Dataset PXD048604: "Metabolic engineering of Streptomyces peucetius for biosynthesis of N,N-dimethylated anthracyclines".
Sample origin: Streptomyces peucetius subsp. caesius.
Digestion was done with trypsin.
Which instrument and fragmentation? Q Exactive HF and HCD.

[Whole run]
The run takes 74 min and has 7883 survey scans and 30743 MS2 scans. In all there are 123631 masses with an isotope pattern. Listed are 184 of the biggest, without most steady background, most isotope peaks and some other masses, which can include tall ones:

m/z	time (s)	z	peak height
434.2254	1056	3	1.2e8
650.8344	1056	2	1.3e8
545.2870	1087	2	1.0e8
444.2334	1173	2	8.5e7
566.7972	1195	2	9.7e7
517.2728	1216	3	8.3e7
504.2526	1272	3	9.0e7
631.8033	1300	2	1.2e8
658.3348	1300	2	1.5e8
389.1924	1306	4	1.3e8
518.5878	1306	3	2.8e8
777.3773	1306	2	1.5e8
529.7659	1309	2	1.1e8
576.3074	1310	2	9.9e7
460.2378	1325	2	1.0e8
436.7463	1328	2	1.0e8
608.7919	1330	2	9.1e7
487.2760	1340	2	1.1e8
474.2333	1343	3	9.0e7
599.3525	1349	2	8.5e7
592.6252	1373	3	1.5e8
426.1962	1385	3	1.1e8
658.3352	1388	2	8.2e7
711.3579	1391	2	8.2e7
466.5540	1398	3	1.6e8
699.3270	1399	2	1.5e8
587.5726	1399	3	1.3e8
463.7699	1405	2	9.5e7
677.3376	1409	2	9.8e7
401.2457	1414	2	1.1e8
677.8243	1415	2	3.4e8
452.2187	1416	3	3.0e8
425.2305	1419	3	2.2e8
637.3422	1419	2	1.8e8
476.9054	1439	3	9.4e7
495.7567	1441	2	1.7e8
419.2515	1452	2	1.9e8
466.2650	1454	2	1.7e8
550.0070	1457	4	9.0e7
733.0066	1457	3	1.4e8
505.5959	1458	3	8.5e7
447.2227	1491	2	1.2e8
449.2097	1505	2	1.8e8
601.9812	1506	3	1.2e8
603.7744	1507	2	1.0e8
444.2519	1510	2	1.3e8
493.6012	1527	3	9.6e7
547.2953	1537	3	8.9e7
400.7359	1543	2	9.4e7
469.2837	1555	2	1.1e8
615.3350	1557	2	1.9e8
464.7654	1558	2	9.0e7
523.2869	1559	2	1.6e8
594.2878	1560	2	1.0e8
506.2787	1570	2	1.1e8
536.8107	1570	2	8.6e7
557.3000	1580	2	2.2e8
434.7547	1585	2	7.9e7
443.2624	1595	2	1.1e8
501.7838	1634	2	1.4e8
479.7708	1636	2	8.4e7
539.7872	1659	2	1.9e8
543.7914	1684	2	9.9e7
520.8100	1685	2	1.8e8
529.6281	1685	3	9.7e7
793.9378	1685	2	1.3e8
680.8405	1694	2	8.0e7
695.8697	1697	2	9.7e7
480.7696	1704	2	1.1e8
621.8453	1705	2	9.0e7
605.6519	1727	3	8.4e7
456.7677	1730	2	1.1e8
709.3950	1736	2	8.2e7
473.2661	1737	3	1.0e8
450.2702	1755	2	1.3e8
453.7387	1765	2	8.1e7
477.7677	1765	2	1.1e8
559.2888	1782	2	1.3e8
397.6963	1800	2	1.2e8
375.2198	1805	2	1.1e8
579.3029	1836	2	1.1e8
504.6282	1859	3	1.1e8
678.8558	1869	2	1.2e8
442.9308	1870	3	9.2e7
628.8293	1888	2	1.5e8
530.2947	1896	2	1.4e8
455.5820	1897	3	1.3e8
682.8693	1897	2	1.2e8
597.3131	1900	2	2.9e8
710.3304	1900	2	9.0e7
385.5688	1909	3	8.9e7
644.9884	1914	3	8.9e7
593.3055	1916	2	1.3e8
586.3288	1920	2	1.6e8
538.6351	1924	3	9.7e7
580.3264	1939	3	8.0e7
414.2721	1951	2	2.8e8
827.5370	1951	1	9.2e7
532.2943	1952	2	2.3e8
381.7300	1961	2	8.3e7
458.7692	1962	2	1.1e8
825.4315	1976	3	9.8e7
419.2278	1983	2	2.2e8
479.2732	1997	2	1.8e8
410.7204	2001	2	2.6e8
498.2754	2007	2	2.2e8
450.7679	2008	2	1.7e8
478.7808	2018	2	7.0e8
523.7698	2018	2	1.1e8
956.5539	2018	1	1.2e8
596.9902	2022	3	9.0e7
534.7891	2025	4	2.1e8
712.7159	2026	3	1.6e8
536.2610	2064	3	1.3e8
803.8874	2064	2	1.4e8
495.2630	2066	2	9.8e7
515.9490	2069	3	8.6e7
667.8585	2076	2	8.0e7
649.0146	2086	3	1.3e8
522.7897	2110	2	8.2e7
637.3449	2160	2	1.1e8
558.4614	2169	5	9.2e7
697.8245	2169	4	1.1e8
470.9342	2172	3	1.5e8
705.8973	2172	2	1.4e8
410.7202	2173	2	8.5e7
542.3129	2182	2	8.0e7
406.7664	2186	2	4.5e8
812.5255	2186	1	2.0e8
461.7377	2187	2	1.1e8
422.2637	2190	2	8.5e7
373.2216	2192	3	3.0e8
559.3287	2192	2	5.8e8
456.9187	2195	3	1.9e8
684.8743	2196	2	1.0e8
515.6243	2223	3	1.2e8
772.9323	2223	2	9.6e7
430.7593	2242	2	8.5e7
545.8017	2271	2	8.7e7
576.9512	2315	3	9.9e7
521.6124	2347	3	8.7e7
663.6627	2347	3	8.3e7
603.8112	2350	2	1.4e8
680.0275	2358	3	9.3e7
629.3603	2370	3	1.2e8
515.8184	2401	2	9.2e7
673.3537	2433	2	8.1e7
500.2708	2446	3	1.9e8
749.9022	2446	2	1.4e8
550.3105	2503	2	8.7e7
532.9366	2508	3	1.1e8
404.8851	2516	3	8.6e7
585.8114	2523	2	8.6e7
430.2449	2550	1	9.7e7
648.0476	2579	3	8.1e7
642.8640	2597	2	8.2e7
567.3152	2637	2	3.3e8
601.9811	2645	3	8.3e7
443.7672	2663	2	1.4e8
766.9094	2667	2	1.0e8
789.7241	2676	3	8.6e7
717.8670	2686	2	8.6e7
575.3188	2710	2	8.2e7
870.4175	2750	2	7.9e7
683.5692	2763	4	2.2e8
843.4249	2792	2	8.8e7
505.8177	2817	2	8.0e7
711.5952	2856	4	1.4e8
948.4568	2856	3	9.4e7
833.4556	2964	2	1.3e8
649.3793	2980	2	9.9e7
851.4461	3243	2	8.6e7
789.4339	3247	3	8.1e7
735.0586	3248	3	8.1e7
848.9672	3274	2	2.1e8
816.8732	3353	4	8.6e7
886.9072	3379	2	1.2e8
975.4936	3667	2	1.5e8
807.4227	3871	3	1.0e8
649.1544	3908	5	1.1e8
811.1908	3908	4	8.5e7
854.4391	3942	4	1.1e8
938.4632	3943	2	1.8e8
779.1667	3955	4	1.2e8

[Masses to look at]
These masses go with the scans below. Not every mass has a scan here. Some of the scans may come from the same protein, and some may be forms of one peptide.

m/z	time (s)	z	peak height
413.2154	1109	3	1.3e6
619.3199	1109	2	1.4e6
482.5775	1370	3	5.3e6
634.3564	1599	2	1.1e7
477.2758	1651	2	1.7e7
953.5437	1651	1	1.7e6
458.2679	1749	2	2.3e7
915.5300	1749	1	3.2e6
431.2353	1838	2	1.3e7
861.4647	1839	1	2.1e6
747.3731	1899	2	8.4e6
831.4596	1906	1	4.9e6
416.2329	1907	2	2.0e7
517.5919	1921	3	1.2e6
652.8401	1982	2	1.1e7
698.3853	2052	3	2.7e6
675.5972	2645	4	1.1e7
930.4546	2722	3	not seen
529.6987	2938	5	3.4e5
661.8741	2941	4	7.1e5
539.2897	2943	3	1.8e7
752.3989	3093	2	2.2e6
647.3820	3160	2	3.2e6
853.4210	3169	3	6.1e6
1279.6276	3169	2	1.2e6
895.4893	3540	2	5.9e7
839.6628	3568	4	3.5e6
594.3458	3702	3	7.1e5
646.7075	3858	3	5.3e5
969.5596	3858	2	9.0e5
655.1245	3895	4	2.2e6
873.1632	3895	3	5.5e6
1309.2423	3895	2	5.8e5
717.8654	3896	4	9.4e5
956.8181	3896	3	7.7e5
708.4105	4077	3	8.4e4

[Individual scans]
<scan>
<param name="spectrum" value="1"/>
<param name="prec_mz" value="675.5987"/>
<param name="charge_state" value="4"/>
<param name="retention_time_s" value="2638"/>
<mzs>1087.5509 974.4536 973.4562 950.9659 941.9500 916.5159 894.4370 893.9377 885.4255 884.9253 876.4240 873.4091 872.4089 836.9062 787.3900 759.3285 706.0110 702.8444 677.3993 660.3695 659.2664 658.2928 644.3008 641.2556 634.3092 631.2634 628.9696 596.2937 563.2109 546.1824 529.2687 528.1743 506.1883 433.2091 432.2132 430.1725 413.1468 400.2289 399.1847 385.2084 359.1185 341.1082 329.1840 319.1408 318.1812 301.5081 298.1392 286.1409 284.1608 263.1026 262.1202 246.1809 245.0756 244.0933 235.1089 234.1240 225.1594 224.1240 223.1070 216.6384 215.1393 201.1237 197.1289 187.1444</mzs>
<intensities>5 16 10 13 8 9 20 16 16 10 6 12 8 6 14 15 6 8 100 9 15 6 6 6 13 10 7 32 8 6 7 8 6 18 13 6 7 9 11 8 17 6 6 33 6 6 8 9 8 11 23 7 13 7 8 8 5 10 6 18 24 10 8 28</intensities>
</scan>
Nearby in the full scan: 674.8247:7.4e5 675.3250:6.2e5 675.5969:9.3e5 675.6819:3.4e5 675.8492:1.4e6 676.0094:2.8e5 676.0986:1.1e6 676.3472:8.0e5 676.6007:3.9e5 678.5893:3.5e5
Assignment: LGVDSLTINPGLDESRPTESADTRR (60%); something else (40%)
Source protein: Mannose-1-phosphate guanyltransferase (OGH68_05600, A0ABY6IHB4), if the peptide is right
Ion assignments: y(16)^3 596.2937, y(16)^2 13C 894.4370, y(3)^2 216.6384, y(16)-NH3^2 885.4255, y(16)^2 893.9377, y(17)^3 634.3092, y(17)^2 950.9659, y(16)-H2O^2 884.9253, b(4) 385.2084, y(12)^2 702.8444, y(17)-H2O^2 941.9500, y(15)-NH3^2 836.9062

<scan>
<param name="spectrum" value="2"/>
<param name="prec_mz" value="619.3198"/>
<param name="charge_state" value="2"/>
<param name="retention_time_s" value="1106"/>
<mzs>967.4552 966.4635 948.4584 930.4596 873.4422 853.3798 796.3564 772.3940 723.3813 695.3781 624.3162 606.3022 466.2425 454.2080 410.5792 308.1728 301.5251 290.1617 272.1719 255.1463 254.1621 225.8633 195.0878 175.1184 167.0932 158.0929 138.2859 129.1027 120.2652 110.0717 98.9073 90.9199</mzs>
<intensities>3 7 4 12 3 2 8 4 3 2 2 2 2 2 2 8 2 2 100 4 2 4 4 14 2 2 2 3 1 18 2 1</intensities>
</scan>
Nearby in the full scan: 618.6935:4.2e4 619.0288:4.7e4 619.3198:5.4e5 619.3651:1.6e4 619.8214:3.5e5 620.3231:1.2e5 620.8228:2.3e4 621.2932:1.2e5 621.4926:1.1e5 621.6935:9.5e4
Assignment: IGHGTSAVQDPR (99%)
Ion assignments: y(2) 272.1719, immonium H 110.0717, y(1) 175.1184, y(9) 930.4596, b(3) 308.1728, b(10) 966.4635, int GH 195.0878, b(10)-H2O 948.4584, y(2)-NH3 255.1463, y(7) 772.3940, b(8) 723.3813, y(8) 873.4422, b(3)-H2O 290.1617, y(2)-H2O 254.1621, b(5) 466.2425, b(7) 624.3162, b(7)-H2O 606.3022, y(1)-NH3 158.0929, int GH-CO 167.0932

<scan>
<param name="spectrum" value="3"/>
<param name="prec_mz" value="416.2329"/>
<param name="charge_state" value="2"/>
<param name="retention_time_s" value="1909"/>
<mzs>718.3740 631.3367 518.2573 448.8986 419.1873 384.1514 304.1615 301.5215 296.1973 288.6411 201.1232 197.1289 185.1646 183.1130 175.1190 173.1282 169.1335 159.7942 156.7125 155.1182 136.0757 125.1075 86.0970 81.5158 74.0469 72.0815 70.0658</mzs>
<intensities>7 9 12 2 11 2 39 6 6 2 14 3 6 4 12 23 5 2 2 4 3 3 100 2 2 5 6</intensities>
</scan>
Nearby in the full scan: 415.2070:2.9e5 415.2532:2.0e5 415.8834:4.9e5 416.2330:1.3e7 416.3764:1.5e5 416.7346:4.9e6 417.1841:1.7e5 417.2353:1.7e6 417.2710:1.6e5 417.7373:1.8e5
Assignment: LSLVDER (99%)
Source protein: Mannose-1-phosphate guanyltransferase (OGH68_05600, A0ABY6IHB4)
Ion assignments: immonium L/I 86.0970, y(2) 304.1615, a(2) 173.1282, b(2) 201.1232, y(1) 175.1190, y(4) 518.2573, y(3) 419.1873, y(5) 631.3367, y(6) 718.3740, b(3)-H2O 296.1973, immonium V 72.0815, b(2)-H2O 183.1130

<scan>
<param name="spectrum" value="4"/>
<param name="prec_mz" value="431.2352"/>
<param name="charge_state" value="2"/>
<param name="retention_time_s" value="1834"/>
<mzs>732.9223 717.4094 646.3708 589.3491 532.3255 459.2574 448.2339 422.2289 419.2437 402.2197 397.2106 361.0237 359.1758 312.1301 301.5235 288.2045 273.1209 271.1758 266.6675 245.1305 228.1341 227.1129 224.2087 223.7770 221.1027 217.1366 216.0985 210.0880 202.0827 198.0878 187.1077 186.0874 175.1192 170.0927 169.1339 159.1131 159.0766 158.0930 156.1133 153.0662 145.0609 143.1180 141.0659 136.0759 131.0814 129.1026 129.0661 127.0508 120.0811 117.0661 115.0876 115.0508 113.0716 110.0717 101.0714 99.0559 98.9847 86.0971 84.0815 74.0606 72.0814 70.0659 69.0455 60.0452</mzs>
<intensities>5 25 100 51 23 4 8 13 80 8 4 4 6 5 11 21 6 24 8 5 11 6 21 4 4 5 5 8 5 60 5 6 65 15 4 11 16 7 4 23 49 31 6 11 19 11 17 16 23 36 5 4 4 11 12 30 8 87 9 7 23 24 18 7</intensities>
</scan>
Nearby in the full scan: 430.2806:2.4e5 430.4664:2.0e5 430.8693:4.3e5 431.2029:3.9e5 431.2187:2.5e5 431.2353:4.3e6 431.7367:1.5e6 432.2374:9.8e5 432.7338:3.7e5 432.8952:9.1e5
Assignment: GSAGGIMIR (99%)
Source protein: Mannose-1-phosphate guanyltransferase (OGH68_05600, A0ABY6IHB4)
Ion assignments: y(6) 646.3708, immonium L/I 86.0971, y(3) 419.2437, y(1) 175.1192, b(3)-H2O 198.0878, y(5) 589.3491, b(2) 145.0609, a(2) 117.0661, y(7) 717.4094, y(2)-NH3 271.1758, y(4) 532.3255, y(2) 288.2045, int SA-CO 131.0814, int AG 129.0661, b(2)-H2O 127.0508, int SA 159.0766, p-H2O^2 422.2289, int AG-CO 101.0714, int GGI 228.1341, y(4)^2 266.6675, y(3)-NH3 402.2197, immonium S 60.0452, y(1)-NH3 158.0930, int SA-H2O 141.0659, int GGIM 359.1758, b(4) 273.1209, int AGG 186.0874, int IM-CO 217.1366, int IM 245.1305, b(3) 216.0985, b(5)-H2O 312.1301, int GG 115.0508

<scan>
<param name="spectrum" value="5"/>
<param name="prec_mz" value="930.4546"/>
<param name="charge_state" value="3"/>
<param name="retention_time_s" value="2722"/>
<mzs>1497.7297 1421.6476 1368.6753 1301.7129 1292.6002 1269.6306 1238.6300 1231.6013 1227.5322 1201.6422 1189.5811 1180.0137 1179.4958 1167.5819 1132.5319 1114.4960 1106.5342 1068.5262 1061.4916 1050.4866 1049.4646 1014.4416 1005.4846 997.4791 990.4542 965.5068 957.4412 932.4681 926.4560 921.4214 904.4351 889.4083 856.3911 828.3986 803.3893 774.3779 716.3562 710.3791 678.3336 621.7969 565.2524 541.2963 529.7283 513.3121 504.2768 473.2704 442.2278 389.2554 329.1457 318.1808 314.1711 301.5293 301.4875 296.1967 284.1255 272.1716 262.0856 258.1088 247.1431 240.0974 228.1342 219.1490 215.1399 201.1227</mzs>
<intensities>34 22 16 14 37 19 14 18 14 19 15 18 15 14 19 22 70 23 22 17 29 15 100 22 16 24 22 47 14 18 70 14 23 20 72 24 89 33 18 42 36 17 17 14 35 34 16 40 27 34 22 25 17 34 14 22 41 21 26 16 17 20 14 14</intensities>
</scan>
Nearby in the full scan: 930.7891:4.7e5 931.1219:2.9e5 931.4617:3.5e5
Assignment: IAEQVAAYHGTQVEWTTTSPDDLTR (99%)
Source protein: Mannose-1-phosphate guanyltransferase (OGH68_05600, A0ABY6IHB4)
Ion assignments: y(9) 1005.4846, y(6) 716.3562, y(7) 803.3893, y(10) 1106.5342, y(8) 904.4351, y(11) 1292.6002, y(4) 504.2768, b(14) 1497.7297, int AEQ 329.1457, b(3) 314.1711, y(12) 1421.6476, b(12) 1269.6306, b(5) 541.2963, b(13) 1368.6753, b(4) 442.2278

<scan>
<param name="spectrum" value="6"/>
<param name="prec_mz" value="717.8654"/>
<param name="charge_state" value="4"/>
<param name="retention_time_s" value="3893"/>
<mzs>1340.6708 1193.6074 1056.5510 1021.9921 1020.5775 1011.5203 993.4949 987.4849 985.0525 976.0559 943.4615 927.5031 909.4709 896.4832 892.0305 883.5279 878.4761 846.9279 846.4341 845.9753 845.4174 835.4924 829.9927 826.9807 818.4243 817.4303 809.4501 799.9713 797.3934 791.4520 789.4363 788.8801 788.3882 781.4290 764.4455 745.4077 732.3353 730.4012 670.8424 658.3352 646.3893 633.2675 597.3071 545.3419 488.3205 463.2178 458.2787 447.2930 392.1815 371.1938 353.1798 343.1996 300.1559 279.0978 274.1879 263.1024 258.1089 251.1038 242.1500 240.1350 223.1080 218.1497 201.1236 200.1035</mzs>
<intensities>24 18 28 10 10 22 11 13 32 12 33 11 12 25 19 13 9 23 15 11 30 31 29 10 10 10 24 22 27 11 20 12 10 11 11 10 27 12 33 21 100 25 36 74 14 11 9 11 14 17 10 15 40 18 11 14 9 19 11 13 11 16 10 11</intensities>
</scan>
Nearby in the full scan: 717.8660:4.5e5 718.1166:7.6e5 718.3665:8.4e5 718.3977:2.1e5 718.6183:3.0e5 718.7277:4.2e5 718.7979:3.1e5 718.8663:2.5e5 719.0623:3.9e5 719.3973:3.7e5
Assignment: RAFPGEIGDLHFPSSVFDSYTGSLLR (90%)
Source protein: Mannose-1-phosphate guanyltransferase (OGH68_05600, A0ABY6IHB4)
Ion assignments: y(6) 646.3893, y(5) 545.3419, int GEI 300.1559, b(11)^2 597.3071, b(12)^2 670.8424, b(9) 943.4615, b(10) 1056.5510, b(15)-H2O^2 797.3934, y(8) 896.4832, b(12) 1340.6708, y(7) 809.4501, b(16)-H2O^2 846.9279, y(9) 1011.5203, b(6) 658.3352, int SY 251.1038, b(11) 1193.6074, int PSSV 371.1938, y(4) 488.3205, int FD 263.1024, int SY-CO 223.1080, y(7)-H2O 791.4520, y(9)-H2O 993.4949, int SL 201.1236, b(19)-NH3^2 1021.9921, y(8)-H2O 878.4761

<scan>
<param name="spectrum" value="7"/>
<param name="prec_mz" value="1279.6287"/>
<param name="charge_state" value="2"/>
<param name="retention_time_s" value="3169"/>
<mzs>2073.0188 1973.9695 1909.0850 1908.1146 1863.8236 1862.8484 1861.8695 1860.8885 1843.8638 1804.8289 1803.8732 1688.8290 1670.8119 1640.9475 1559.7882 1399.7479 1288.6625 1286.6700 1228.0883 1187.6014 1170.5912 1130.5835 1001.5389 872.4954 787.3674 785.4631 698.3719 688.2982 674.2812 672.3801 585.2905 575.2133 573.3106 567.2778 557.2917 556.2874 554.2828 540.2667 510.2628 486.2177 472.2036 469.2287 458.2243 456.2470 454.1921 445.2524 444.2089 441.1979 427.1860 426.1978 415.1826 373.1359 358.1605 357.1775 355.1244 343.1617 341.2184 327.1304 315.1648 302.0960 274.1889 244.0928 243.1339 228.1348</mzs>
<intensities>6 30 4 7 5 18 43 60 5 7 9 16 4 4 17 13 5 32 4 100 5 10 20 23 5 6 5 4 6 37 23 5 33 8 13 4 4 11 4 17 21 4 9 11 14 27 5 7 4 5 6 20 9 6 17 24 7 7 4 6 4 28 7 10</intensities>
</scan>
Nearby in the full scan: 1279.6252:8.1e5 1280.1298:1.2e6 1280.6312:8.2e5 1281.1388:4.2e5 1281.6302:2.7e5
Assignment: IEDGAVIGDEC(cam)LVGEESIVQGNVR (99%)
Source protein: Mannose-1-phosphate guanyltransferase (OGH68_05600, A0ABY6IHB4)
Ion assignments: y(11) 1187.6014, y(17) 1860.8885, y(6) 672.3801, y(5) 573.3106, y(12) 1286.6700, y(18) 1973.9695, int DGA 244.0928, y(4) 445.2524, int DGAV 343.1617, y(8) 872.4954, b(6) 585.2905, y(9) 1001.5389, int EDGA 373.1359, b(5) 486.2177, y(14) 1559.7882, y(15) 1688.8290, y(13) 1399.7479, a(6) 557.2917, int VQ 228.1348, y(10) 1130.5835, a(5) 458.2243, b(3) 358.1605, b(6)-H2O 567.2778, int IVQ 341.2184, b(2) 243.1339, y(7) 785.4631, b(4) 415.1826, int EDG 302.0960, y(19) 2073.0188, y(17)-NH3 1843.8638, b(7) 698.3719, y(2) 274.1889, y(15)-H2O 1670.8119, y(5)-NH3 556.2874

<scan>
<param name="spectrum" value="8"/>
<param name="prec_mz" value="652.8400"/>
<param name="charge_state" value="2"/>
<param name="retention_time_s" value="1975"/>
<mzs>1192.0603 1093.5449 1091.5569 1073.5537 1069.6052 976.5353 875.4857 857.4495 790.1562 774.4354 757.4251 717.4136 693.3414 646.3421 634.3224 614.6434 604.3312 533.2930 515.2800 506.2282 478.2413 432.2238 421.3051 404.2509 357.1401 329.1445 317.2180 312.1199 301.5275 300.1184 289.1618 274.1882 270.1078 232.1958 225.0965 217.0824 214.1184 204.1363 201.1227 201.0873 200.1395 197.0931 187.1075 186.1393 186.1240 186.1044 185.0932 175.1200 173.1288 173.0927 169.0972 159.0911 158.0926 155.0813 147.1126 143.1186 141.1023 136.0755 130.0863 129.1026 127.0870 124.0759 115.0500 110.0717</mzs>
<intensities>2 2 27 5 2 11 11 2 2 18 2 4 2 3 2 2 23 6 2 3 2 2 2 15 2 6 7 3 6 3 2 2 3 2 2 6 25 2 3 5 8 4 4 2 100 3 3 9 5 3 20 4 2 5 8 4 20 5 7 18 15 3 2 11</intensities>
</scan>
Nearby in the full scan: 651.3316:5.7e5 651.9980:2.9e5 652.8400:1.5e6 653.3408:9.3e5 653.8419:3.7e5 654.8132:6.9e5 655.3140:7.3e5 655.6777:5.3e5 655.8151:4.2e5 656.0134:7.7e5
Assignment: NVDTTGIAESGLK (99%)
Source protein: Mannose-1-phosphate guanyltransferase (OGH68_05600, A0ABY6IHB4)
Ion assignments: a(2) 186.1240, y(11) 1091.5569, b(2) 214.1184, y(6) 604.3312, y(1)-H2O 129.1026, y(8) 774.4354, y(4) 404.2509, y(9) 875.4857, y(10) 976.5353, y(1) 147.1126, y(1)-NH3 130.0863, y(3) 317.2180, y(5) 533.2930, int DT 217.0824, b(3) 329.1445, int AE 201.0873, y(11)-H2O 1073.5537, y(7) 717.4136, b(2)-NH3 197.0931, b(3)-NH3 312.1199, int AE-CO 173.0927, y(5)-H2O 515.2800

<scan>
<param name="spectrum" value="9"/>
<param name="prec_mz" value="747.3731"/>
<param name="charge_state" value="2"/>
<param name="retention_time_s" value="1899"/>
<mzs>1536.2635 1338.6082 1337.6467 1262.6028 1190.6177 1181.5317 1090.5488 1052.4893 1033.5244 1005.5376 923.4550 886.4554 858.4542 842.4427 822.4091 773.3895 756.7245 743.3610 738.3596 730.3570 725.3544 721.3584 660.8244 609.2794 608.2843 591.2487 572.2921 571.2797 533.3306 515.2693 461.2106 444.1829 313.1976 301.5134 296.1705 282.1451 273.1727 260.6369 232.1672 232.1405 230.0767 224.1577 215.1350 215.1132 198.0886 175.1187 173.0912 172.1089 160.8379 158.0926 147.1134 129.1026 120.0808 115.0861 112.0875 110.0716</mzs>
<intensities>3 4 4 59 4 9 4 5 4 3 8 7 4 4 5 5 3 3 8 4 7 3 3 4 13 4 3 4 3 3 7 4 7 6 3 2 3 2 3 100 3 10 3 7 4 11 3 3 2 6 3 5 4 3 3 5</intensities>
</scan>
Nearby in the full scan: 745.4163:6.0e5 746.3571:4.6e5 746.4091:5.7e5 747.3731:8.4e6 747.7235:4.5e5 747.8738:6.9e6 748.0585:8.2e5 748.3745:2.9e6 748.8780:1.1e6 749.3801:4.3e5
Assignment: VGREETTIFGGDGR (99%)
Source protein: Mannose-1-phosphate guanyltransferase (OGH68_05600, A0ABY6IHB4)
Ion assignments: y(2) 232.1405, b(12) 1262.6028, y(6) 608.2843, y(1) 175.1187, y(11) 1181.5317, p-H2O^2 738.3596, y(9) 923.4550, y(5) 461.2106, b(3) 313.1976, b(8) 886.4554, y(2)-NH3 215.1132, y(1)-NH3 158.0926, a(2) 129.1026, y(10) 1052.4893, y(8) 822.4091, b(7) 773.3895, b(9) 1033.5244, y(6)-NH3 591.2487, b(10) 1090.5488, immonium F 120.0808, b(5) 571.2797, y(12) 1337.6467, y(5)-NH3 444.1829, immonium R-NH3 112.0875, a(9) 1005.5376, b(3)-NH3 296.1705, y(7) 721.3584, y(12)-NH3^2 660.8244, int GGD 230.0767

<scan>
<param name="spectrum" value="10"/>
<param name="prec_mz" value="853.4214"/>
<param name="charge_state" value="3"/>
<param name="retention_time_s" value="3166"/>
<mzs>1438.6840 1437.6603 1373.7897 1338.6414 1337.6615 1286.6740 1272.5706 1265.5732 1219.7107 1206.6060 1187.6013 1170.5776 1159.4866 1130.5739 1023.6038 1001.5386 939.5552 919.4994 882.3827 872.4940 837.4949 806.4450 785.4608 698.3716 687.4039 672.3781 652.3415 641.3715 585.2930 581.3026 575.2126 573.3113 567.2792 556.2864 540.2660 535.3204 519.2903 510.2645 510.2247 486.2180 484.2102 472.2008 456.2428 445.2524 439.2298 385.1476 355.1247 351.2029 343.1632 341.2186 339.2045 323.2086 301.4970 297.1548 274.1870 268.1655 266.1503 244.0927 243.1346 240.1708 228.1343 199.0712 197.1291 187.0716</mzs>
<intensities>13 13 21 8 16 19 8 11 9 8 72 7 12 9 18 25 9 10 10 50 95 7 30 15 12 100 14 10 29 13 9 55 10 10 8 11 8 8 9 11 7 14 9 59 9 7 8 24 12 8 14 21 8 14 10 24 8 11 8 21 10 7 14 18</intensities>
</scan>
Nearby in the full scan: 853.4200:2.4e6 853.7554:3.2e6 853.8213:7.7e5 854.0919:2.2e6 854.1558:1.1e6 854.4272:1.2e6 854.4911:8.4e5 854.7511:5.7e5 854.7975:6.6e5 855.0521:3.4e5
The same neutral mass as scan 7, at another charge and at about the same time. The peaks in common include that scan's y(5), y(6), y(7), y(8), y(9), y(10), y(11) and y(12).
Assignment: IEDGAVIGDEC(cam)LVGEESIVQGNVR (99%)
Source protein: Mannose-1-phosphate guanyltransferase (OGH68_05600, A0ABY6IHB4)
Ion assignments: y(6) 672.3781, y(11) 1187.6013, y(4) 445.2524, y(5) 573.3113, y(8) 872.4940, y(7) 785.4608, b(6) 585.2930, y(9) 1001.5386, y(12) 1286.6740, int GE 187.0716, b(7) 698.3716, b(11) 1159.4866, int DGAV 343.1632, int DGA 244.0927, b(5) 486.2180, int VQ 228.1343, y(5)-NH3 556.2864, b(6)-H2O 567.2792, y(2) 274.1870, y(10) 1130.5739, int IVQ 341.2186, b(2) 243.1346, b(12) 1272.5706, y(11)-NH3 1170.5776

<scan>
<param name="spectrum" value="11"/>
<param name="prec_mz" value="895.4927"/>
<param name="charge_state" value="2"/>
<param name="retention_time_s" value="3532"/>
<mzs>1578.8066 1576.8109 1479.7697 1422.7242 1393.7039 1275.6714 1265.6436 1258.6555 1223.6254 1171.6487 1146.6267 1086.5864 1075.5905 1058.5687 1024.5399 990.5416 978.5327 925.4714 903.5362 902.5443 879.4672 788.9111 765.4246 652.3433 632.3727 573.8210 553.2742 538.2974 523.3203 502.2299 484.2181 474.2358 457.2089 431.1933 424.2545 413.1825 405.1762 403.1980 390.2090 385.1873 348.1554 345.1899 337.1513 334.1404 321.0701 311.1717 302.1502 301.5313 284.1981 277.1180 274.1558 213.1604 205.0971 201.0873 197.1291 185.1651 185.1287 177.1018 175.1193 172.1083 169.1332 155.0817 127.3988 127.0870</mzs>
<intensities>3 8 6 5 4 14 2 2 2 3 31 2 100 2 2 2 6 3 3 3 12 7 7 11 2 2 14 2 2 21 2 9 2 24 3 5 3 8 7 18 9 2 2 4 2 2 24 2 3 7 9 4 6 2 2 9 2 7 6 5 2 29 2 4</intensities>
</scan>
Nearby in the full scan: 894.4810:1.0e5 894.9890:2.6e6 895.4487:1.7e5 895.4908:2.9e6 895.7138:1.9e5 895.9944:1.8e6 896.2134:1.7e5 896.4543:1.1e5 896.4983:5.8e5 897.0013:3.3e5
Assignment: LVPGFEAPVNLVYSQR at M+1 (90%)
Source protein: Glutamine synthetase (glnA, A0ABY6I4A8)
Ion assignments: y(9) 1075.5905, y(10) 1146.6267, int PG 155.0817, int PGFE 431.1933, int PGF 302.1502, int PGFEA 502.2299, y(11) 1275.6714, y(4) 553.2742, y(7) 879.4672, y(5) 652.3433, int FEA 348.1554, a(2) 185.1651, y(14) 1576.8109, y(14)^2 788.9111, y(6) 765.4246, int GF-CO 177.1018, int FE 277.1180, y(3) 390.2090, int GF 205.0971, y(13) 1479.7697, y(1) 175.1193, y(8) 978.5327, y(12) 1422.7242, b(2) 213.1604, int PG-CO 127.0870, int GFE 334.1404, int GFEA 405.1762, int PVNL 424.2545, int PVNLV 523.3203, y(10)^2 573.8210, int PVN 311.1717, y(9)-NH3 1058.5687, b(10) 1024.5399, int VP-CO 169.1332, y(9)^2 538.2974, y(11)-NH3 1258.6555, int VP 197.1291, int EA 201.0873

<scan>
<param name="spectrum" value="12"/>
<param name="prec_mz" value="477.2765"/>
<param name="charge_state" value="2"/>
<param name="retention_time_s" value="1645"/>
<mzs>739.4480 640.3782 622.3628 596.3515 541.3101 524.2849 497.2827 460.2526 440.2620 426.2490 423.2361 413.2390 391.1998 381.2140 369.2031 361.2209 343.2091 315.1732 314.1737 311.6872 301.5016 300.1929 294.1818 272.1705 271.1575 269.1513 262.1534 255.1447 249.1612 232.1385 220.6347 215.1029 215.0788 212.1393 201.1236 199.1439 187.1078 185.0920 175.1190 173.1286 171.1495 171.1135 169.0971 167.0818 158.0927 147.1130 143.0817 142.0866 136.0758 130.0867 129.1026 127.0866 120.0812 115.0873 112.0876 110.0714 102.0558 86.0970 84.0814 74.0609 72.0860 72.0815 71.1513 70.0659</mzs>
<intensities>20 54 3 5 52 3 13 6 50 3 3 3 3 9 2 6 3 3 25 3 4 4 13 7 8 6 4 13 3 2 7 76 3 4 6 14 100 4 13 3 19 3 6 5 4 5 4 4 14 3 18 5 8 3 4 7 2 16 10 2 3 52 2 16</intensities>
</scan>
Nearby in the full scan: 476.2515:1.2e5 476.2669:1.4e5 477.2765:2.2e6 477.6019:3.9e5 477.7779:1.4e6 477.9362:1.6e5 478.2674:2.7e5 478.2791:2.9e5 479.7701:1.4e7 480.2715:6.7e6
Assignment: DVVVTPAPR (99%)
Ion assignments: a(2) 187.1078, b(2) 215.1029, y(6) 640.3782, y(5) 541.3101, immonium V 72.0815, y(4) 440.2620, b(3) 314.1737, y(7) 739.4480, int VV-CO 171.1495, immonium P 70.0659, int VV 199.1439, y(2)-NH3 255.1447, y(1) 175.1190, y(5)^2 271.1575, y(2) 272.1705, y(4)^2 220.6347, y(7)-H2O^2 361.2209, int VT 201.1236, int PA 169.0971, y(5)-H2O^2 262.1534, immonium R-NH3 112.0876, y(1)-NH3 158.0927, int VVT 300.1929, y(6)-H2O 622.3628, y(6)-H2O^2 311.6872, int VT-CO 173.1286, y(4)-NH3 423.2361, y(3) 343.2091, b(4) 413.2390, y(5)-NH3 524.2849, immonium T 74.0609

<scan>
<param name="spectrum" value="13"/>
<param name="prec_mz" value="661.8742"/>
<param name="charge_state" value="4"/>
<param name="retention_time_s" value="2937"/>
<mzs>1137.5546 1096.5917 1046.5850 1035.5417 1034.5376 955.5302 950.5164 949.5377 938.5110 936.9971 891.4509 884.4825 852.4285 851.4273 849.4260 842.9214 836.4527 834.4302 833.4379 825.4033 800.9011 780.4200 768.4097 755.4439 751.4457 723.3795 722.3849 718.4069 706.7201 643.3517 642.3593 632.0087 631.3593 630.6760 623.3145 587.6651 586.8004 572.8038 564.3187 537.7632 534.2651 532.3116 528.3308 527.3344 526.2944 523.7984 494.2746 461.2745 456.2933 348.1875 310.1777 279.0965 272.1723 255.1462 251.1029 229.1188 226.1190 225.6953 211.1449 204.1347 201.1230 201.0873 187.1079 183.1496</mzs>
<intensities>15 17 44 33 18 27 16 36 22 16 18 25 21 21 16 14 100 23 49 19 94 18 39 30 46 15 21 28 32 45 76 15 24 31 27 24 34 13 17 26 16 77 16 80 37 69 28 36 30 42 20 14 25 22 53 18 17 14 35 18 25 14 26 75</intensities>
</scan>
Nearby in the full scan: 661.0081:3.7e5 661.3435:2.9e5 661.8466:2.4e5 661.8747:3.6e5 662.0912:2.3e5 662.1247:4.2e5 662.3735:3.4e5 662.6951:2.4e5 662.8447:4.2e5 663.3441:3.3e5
Assignment: AVRLPVDRRPTGEEIAELDAALPR (90%)
Ion assignments: b(15)-H2O^2 836.4527, y(5) 527.3344, y(6) 642.3593, b(7) 751.4457, b(14)^3 526.2944, b(19)^3 706.7201, b(17)^3 630.6760, y(4) 456.2933, y(7) 755.4439, y(9) 955.5302, y(8) 884.4825, y(2) 272.1723, b(16)^3 587.6651, y(2)-NH3 255.1462, y(9)-NH3 938.5110, b(14)-NH3^2 780.4200, b(17)-NH3^2 936.9971, y(17)^3 632.0087

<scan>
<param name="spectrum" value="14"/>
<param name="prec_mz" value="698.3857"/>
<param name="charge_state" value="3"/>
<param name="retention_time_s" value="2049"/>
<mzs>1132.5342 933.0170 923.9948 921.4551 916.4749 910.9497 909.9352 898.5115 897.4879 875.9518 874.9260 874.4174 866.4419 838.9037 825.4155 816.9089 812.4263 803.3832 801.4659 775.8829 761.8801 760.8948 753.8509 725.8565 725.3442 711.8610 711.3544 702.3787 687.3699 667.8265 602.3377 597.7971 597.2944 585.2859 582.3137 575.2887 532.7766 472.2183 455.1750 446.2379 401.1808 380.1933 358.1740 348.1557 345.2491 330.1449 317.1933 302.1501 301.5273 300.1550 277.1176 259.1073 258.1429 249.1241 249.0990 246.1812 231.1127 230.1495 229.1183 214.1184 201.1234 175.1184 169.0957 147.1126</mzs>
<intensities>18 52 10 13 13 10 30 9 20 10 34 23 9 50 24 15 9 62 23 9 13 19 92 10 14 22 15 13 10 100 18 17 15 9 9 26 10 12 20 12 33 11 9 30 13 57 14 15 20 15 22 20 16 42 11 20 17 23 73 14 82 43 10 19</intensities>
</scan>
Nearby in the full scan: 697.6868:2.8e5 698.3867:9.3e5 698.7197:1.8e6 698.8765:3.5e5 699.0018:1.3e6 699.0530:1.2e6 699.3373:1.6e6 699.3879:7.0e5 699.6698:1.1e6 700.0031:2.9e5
Assignment: VEAGAEIREHTVVGSNVVVK (80%); something else (20%)
Source protein: Mannose-1-phosphate guanyltransferase (OGH68_05600, A0ABY6IHB4), if the peptide is right
Ion assignments: a(2) 201.1234, b(2) 229.1183, y(18)^2 933.0170, b(16)^2 825.4155, y(17)^2 897.4879, y(2) 246.1812, y(1) 147.1126, b(11)^2 13C 597.7971, b(11)^2 597.2944, b(3) 300.1550, b(16)-NH3^2 816.9089, y(3) 345.2491, int VGSN 358.1740, b(17)-NH3^2 866.4419

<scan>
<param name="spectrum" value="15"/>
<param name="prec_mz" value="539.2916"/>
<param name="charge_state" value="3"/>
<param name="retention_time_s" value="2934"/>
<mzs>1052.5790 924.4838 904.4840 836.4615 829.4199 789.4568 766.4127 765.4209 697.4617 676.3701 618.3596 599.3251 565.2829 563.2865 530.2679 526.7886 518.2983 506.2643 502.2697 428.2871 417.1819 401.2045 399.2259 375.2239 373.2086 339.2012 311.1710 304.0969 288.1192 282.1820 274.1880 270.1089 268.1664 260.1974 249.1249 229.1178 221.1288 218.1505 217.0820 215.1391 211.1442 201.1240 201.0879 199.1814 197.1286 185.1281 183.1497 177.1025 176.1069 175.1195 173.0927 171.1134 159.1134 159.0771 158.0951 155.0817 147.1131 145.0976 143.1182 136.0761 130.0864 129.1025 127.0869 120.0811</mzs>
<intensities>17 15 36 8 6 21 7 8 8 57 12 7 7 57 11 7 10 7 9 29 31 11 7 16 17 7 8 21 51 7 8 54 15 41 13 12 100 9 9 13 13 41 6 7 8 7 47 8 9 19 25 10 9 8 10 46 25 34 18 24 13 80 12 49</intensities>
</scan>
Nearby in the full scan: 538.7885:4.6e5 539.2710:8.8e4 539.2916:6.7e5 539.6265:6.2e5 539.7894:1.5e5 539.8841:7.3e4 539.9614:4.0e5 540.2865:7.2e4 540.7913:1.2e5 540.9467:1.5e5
Assignment: unidentified
Part of the spectrum fits: ATDILGMDIK/2 at m/z 538.79, with y(1) 147.1131, b(2) 173.0927, y(2) 260.1974, b(3) 288.1192, y(3) 375.2239, b(4) 401.2045, y(4) 506.2643, y(5) 563.2865, y(6) 676.3701, y(7) 789.4568, y(8) 904.4840

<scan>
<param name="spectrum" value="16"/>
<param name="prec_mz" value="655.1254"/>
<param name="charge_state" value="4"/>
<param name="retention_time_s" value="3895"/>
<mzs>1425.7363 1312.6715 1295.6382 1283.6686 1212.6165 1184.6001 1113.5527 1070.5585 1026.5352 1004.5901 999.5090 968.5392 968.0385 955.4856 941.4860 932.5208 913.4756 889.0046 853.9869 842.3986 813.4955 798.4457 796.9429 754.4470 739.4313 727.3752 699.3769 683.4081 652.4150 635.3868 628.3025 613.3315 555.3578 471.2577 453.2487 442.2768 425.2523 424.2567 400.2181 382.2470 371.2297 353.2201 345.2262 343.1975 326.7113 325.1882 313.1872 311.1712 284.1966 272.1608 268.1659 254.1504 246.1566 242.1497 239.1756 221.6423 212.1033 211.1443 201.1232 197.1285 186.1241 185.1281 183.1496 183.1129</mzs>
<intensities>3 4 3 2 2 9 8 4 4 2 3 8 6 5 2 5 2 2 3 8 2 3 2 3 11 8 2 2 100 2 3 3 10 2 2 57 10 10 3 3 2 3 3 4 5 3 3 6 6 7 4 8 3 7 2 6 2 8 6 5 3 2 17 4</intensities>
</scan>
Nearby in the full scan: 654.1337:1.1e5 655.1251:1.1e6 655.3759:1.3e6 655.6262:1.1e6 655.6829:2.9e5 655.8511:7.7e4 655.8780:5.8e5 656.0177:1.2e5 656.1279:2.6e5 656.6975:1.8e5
Assignment: AVISALQASAIDVRDLENVPLPVAR (99%)
Source protein: Mannose-1-phosphate guanyltransferase (OGH68_05600, A0ABY6IHB4)
Ion assignments: y(6) 652.4150, y(4) 442.2768, int PL-CO 183.1496, y(13)^2 739.4313, y(4)-NH3 425.2523, b(5)-H2O 424.2567, int ISA-H2O 254.1504, y(18)^2 13C 968.5392, int PL 211.1443, int ISA 272.1608, int LQ 242.1497, int NVP 311.1712, int IS 201.1232, y(4)^2 221.6423, y(18)^2 968.0385, b(3) 284.1966, y(6)^2 326.7113, y(17)^2 932.5208, int VP 197.1285, int IS-H2O 183.1129, int ASAI 343.1975, int PVA 268.1659, b(4)-H2O 353.2201, int SALQ 400.2181, b(8) 754.4470, y(2) 246.1566, int ALQ 313.1872, y(3) 345.2262, y(14)^2 796.9429, int AL 185.1281, y(16)^2 889.0046, b(7) 683.4081, b(4) 371.2297, y(6)-NH3 635.3868

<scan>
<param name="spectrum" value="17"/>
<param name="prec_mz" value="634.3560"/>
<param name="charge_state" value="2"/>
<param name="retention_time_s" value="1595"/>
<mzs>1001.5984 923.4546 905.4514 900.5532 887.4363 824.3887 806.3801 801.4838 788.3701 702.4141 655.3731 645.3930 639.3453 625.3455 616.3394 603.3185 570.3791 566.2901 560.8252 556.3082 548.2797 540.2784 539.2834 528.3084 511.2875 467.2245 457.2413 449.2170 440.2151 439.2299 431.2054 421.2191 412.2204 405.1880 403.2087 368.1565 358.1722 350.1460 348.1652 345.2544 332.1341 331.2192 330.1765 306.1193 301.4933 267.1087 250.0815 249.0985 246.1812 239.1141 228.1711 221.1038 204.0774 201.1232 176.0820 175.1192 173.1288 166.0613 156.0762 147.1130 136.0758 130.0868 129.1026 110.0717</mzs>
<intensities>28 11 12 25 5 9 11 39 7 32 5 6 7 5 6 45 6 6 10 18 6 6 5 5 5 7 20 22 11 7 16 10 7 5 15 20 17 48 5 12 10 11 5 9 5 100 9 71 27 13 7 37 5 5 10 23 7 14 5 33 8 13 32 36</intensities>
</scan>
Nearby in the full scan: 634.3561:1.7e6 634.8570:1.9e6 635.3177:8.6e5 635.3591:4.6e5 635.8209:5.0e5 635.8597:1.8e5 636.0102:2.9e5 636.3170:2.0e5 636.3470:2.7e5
Assignment: EHTVVGSNVVVK (99%)
Source protein: Mannose-1-phosphate guanyltransferase (OGH68_05600, A0ABY6IHB4)
Ion assignments: b(2) 267.1087, b(2)-H2O 249.0985, b(3)-H2O 350.1460, y(8) 801.4838, immonium H 110.0717, y(1) 147.1130, y(1)-H2O 129.1026, y(7) 702.4141, y(10) 1001.5984, y(2) 246.1812, y(9) 900.5532, b(4)-H2O 449.2170, b(3) 368.1565, int VGSN 358.1722, a(2) 239.1141, y(1)-NH3 130.0868, b(9)-H2O 905.4514, b(8)-H2O 806.3801, b(9) 923.4546, y(11)-H2O^2 560.8252, b(8) 824.3887, y(2)-H2O 228.1711, b(4) 467.2245, int TV-CO 173.1288, a(4) 439.2299, b(5)-H2O 548.2797, b(5) 566.2901, y(6) 645.3930, int TV 201.1232, p-H2O^2 625.3455

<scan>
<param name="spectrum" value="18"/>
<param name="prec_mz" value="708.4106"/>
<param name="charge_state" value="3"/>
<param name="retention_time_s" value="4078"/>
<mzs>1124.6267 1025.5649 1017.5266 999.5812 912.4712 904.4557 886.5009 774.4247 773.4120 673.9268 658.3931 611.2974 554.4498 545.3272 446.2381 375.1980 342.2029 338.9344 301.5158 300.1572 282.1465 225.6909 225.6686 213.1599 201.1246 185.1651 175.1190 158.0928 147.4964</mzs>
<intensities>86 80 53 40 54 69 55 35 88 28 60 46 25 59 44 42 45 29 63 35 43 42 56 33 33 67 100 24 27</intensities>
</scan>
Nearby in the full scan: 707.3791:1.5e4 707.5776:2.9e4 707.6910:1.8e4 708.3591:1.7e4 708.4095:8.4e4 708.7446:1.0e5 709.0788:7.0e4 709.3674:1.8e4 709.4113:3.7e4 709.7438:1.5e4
Assignment: IVEDDRALLVLLDLVAAER (99%)
Source protein: Mannose-1-phosphate guanyltransferase (OGH68_05600, A0ABY6IHB4)
Ion assignments: y(1) 175.1190, y(7) 773.4120, b(10) 1124.6267, b(9) 1025.5649, a(2) 185.1651, y(6) 658.3931, y(8) 886.5009, b(8) 912.4712, b(3) 342.2029, y(4) 446.2381, y(3) 375.1980, y(9) 999.5812, b(2) 213.1599, y(1)-NH3 158.0928

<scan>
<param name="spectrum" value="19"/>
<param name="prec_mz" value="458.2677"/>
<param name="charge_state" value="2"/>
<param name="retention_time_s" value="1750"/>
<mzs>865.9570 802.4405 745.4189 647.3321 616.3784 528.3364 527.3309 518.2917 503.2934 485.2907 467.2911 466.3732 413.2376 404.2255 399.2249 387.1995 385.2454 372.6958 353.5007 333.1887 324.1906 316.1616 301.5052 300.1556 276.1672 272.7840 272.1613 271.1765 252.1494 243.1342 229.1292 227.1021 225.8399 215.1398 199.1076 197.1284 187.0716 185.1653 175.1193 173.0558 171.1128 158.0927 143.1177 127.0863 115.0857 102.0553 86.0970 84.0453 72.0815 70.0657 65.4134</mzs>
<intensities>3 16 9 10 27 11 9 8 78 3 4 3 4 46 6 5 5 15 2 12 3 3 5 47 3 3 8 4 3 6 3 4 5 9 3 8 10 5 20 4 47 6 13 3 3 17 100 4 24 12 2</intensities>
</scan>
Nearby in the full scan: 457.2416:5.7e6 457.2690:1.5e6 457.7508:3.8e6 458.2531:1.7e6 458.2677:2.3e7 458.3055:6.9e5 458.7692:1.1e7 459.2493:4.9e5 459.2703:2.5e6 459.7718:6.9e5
Assignment: LGEIVASAR (99%)
Source protein: Mannose-1-phosphate guanyltransferase (OGH68_05600, A0ABY6IHB4)
Ion assignments: immonium L/I 86.0970, y(5) 503.2934, b(3) 300.1556, b(2) 171.1128, y(4) 404.2255, y(6) 616.3784, immonium V 72.0815, y(1) 175.1193, immonium E 102.0553, y(8) 802.4405, a(2) 143.1177, y(3) 333.1887, int GE 187.0716, y(7) 745.4189, int EI-CO 215.1398, a(3) 272.1613, int GEIV 399.2249, int EI 243.1342, y(1)-NH3 158.0927, y(4)-NH3 387.1995, a(4) 385.2454, b(4) 413.2376, immonium E-H2O 84.0453, y(2)-NH3 229.1292, y(5)^2 252.1494, y(3)-NH3 316.1616

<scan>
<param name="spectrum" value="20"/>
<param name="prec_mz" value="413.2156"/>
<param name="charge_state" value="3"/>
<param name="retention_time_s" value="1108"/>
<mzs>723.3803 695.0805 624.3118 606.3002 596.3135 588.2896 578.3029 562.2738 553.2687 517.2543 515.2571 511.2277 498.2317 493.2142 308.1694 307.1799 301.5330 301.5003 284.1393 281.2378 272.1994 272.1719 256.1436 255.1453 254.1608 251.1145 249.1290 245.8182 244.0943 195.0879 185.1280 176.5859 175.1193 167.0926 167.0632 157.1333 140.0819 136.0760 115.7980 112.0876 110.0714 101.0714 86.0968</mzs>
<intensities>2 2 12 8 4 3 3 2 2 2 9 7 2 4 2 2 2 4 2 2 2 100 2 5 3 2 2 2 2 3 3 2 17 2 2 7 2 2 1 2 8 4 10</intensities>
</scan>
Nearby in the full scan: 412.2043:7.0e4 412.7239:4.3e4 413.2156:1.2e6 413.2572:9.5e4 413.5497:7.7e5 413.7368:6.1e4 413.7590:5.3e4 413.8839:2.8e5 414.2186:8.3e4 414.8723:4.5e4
Same neutral mass as scan 2, at another charge and at about the same time. Shared peaks include that scan's b(3), b(7), b(8), y(1) and y(2).
Assignment: IGHGTSAVQDPR (99%)
Ion assignments: y(2) 272.1719, y(1) 175.1193, b(7) 624.3118, immonium L/I 86.0968, y(4) 515.2571, immonium H 110.0714, b(7)-H2O 606.3002, y(2)-NH3 255.1453, y(5)-H2O 596.3135, immonium Q 101.0714, int GH 195.0879, y(2)-H2O 254.1608, b(6) 553.2687, b(8) 723.3803, immonium R-NH3 112.0876, y(4)-NH3 498.2317, int QD 244.0943, int GH-CO 167.0926, b(3) 308.1694, y(4)-H2O^2 249.1290

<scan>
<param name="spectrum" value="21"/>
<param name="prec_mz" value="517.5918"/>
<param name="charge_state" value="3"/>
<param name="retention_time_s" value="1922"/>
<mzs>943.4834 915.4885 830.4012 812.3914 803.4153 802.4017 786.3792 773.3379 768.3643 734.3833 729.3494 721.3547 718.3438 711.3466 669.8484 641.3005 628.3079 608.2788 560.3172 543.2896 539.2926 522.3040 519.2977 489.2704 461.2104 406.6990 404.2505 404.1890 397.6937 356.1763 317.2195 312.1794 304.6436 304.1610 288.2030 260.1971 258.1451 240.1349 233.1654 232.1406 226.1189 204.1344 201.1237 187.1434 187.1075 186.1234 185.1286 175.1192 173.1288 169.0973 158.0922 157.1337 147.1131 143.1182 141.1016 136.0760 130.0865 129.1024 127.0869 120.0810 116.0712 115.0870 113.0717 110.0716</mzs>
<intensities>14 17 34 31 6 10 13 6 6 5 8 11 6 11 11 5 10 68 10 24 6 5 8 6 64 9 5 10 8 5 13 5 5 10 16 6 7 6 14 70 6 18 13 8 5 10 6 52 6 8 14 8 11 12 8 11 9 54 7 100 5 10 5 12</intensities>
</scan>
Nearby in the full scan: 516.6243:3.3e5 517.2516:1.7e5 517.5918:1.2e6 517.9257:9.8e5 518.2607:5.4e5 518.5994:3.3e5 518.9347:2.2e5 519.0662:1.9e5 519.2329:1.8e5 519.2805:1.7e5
Assignment: (cam)-VGREETTIFGGDGR (40%); VGREE(cam)TTIFGGDGR (10%); VGRE(cam)ETTIFGGDGR (10%); something else (40%)
Localization is not certain.
Source protein: Mannose-1-phosphate guanyltransferase (OGH68_05600, A0ABY6IHB4), if the peptide is right
Ion assignments (top candidate): immonium F 120.0810, y(2) 232.1406, y(6) 608.2788, y(5) 461.2104, a(1) 129.1024, y(1) 175.1192, b(7) 830.4012, b(7)-H2O 812.3914, a(8) 915.4885, b(8) 943.4834, y(1)-NH3 158.0922, b(6)-H2O 711.3466, a(7) 802.4017, y(4) 404.1890, b(5) 628.3079, a(2) 186.1234, b(7)-H2O^2 406.6990, b(6) 729.3494, b(6)-H2O^2 356.1763, y(6)^2 304.6436

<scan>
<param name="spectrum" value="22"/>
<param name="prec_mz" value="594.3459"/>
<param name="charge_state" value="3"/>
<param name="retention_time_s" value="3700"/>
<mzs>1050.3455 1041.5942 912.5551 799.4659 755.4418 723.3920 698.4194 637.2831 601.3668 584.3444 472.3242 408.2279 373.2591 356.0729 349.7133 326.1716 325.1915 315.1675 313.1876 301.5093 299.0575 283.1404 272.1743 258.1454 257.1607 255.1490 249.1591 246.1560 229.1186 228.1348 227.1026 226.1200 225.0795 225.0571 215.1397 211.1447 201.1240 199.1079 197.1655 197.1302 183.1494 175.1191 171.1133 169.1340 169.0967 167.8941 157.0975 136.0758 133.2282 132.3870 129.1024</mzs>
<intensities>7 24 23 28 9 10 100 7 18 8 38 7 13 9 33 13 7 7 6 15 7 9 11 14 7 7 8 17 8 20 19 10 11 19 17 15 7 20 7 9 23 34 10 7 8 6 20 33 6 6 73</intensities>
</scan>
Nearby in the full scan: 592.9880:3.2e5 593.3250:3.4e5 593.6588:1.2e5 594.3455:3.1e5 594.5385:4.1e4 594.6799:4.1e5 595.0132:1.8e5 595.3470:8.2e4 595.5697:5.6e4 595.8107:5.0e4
Assignment: GVSGILNVEITPEVVVR (99%)
Source protein: Mannose-1-phosphate guanyltransferase (OGH68_05600, A0ABY6IHB4)
Ion assignments: y(6) 698.4194, a(2) 129.1024, y(4) 472.3242, y(1) 175.1191, y(6)^2 349.7133, y(7) 799.4659, y(9) 1041.5942, y(8) 912.5551, int LN 228.1348, int TP 199.1079, b(2) 157.0975, int PE 227.1026, y(5) 601.3668, int IT 215.1397, int SGI 258.1454, int PEV 326.1716, y(3) 373.2591, b(3)-H2O 226.1200, int GI 171.1133, b(4)-H2O 283.1404, int IT-H2O 197.1302, y(5)-NH3 584.3444, int VE 229.1186, int VE-CO 201.1240, y(2)-NH3 257.1607

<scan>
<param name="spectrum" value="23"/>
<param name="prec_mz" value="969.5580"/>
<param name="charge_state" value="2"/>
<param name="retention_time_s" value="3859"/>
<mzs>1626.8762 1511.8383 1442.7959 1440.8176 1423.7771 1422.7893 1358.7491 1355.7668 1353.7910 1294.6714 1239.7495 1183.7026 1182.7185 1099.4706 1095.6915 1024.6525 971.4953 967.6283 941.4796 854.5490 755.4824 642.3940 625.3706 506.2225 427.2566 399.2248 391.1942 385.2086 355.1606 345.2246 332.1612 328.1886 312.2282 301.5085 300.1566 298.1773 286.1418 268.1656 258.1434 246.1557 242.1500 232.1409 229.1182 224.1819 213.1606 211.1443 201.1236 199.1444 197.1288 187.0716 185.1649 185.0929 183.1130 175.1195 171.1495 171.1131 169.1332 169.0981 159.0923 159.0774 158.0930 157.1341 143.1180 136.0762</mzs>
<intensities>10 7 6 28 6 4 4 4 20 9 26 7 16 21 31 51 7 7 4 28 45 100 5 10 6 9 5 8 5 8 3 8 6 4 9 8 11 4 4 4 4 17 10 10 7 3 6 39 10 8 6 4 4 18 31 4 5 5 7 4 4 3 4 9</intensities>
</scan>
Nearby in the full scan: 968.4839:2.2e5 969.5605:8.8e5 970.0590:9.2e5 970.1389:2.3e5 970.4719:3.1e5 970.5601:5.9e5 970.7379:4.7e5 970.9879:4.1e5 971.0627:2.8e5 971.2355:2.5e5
Assignment: VVIDASNGSAGLVLPSLLGR (99%)
Source protein: Mannose-1-phosphate guanyltransferase (OGH68_05600, A0ABY6IHB4)
Ion assignments: y(6) 642.3940, y(10) 1024.6525, y(7) 755.4824, b(2) 199.1444, y(11) 1095.6915, a(2) 171.1495, y(8) 854.5490, y(15) 1440.8176, y(13) 1239.7495, y(14) 1353.7910, y(1) 175.1195, y(2) 232.1409, y(12) 1182.7185, int ID 229.1182, y(17) 1626.8762, int IDA 300.1566, int VIDA 399.2248, y(3) 345.2246, int VID 328.1886, int LPS 298.1773, int DA 187.0716, y(16) 1511.8383, y(9) 967.6283, int VI 213.1606, b(3) 312.2282, y(15)-NH3 1423.7771, int VI-CO 185.1649, int SL 201.1236, b(4) 427.2566, y(6)-NH3 625.3706, int GL-CO 143.1180, int AGL 242.1500, int SL-H2O 183.1130, int PS 185.0929, int GL 171.1131, y(1)-NH3 158.0930, int AS 159.0774, int LP 211.1443

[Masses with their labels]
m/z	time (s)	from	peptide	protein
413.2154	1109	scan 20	IGHGTSAVQDPR	-
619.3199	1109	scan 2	IGHGTSAVQDPR	-
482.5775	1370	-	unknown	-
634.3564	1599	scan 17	EHTVVGSNVVVK	Mannose-1-phosphate guanyltransferase (A0ABY6IHB4)
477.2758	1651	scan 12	DVVVTPAPR	-
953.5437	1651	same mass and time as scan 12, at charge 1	DVVVTPAPR	-
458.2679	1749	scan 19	LGEIVASAR	Mannose-1-phosphate guanyltransferase (A0ABY6IHB4)
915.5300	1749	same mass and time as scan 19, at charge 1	LGEIVASAR	Mannose-1-phosphate guanyltransferase (A0ABY6IHB4)
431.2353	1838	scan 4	GSAGGIMIR	Mannose-1-phosphate guanyltransferase (A0ABY6IHB4)
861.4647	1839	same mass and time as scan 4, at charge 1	GSAGGIMIR	Mannose-1-phosphate guanyltransferase (A0ABY6IHB4)
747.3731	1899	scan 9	VGREETTIFGGDGR	Mannose-1-phosphate guanyltransferase (A0ABY6IHB4)
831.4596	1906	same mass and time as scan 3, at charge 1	LSLVDER	Mannose-1-phosphate guanyltransferase (A0ABY6IHB4)
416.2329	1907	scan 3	LSLVDER	Mannose-1-phosphate guanyltransferase (A0ABY6IHB4)
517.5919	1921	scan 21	(cam)-VGREETTIFGGDGR (only a guess)	Mannose-1-phosphate guanyltransferase (A0ABY6IHB4), if the peptide is right
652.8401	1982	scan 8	NVDTTGIAESGLK	Mannose-1-phosphate guanyltransferase (A0ABY6IHB4)
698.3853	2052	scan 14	VEAGAEIREHTVVGSNVVVK (uncertain)	Mannose-1-phosphate guanyltransferase (A0ABY6IHB4), if the peptide is right
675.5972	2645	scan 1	LGVDSLTINPGLDESRPTESADTRR (uncertain)	Mannose-1-phosphate guanyltransferase (A0ABY6IHB4), if the peptide is right
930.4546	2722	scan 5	IAEQVAAYHGTQVEWTTTSPDDLTR	Mannose-1-phosphate guanyltransferase (A0ABY6IHB4)
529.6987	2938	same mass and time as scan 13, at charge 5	AVRLPVDRRPTGEEIAELDAALPR	-
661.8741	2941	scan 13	AVRLPVDRRPTGEEIAELDAALPR	-
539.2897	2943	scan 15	unknown	-
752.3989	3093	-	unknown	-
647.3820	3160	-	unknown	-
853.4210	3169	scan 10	IEDGAVIGDEC(cam)LVGEESIVQGNVR	Mannose-1-phosphate guanyltransferase (A0ABY6IHB4)
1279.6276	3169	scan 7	IEDGAVIGDEC(cam)LVGEESIVQGNVR	Mannose-1-phosphate guanyltransferase (A0ABY6IHB4)
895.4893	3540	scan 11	LVPGFEAPVNLVYSQR at M+1	glnA
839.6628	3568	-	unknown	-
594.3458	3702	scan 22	GVSGILNVEITPEVVVR	Mannose-1-phosphate guanyltransferase (A0ABY6IHB4)
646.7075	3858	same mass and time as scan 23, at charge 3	VVIDASNGSAGLVLPSLLGR	Mannose-1-phosphate guanyltransferase (A0ABY6IHB4)
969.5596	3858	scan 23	VVIDASNGSAGLVLPSLLGR	Mannose-1-phosphate guanyltransferase (A0ABY6IHB4)
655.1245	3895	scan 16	AVISALQASAIDVRDLENVPLPVAR	Mannose-1-phosphate guanyltransferase (A0ABY6IHB4)
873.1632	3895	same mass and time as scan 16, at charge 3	AVISALQASAIDVRDLENVPLPVAR	Mannose-1-phosphate guanyltransferase (A0ABY6IHB4)
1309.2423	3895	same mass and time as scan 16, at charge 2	AVISALQASAIDVRDLENVPLPVAR	Mannose-1-phosphate guanyltransferase (A0ABY6IHB4)
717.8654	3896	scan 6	RAFPGEIGDLHFPSSVFDSYTGSLLR	Mannose-1-phosphate guanyltransferase (A0ABY6IHB4)
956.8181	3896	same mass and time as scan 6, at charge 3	RAFPGEIGDLHFPSSVFDSYTGSLLR	Mannose-1-phosphate guanyltransferase (A0ABY6IHB4)
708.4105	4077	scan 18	IVEDDRALLVLLDLVAAER	Mannose-1-phosphate guanyltransferase (A0ABY6IHB4)

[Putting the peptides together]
- Scans 3, 4, 5, 6, 7, 8, 9, 10, 16, 17, 18, 19, 22 and 23: 13 peptides of Mannose-1-phosphate guanyltransferase (OGH68_05600, A0ABY6IHB4). These scans cover residues 22-33, 72-95, 127-143, 174-198, 204-212, 252-310, 341-349, 363-369, 372-390 and 404-442 of its 569 residues. Scans 1, 14 and 21 may belong here too.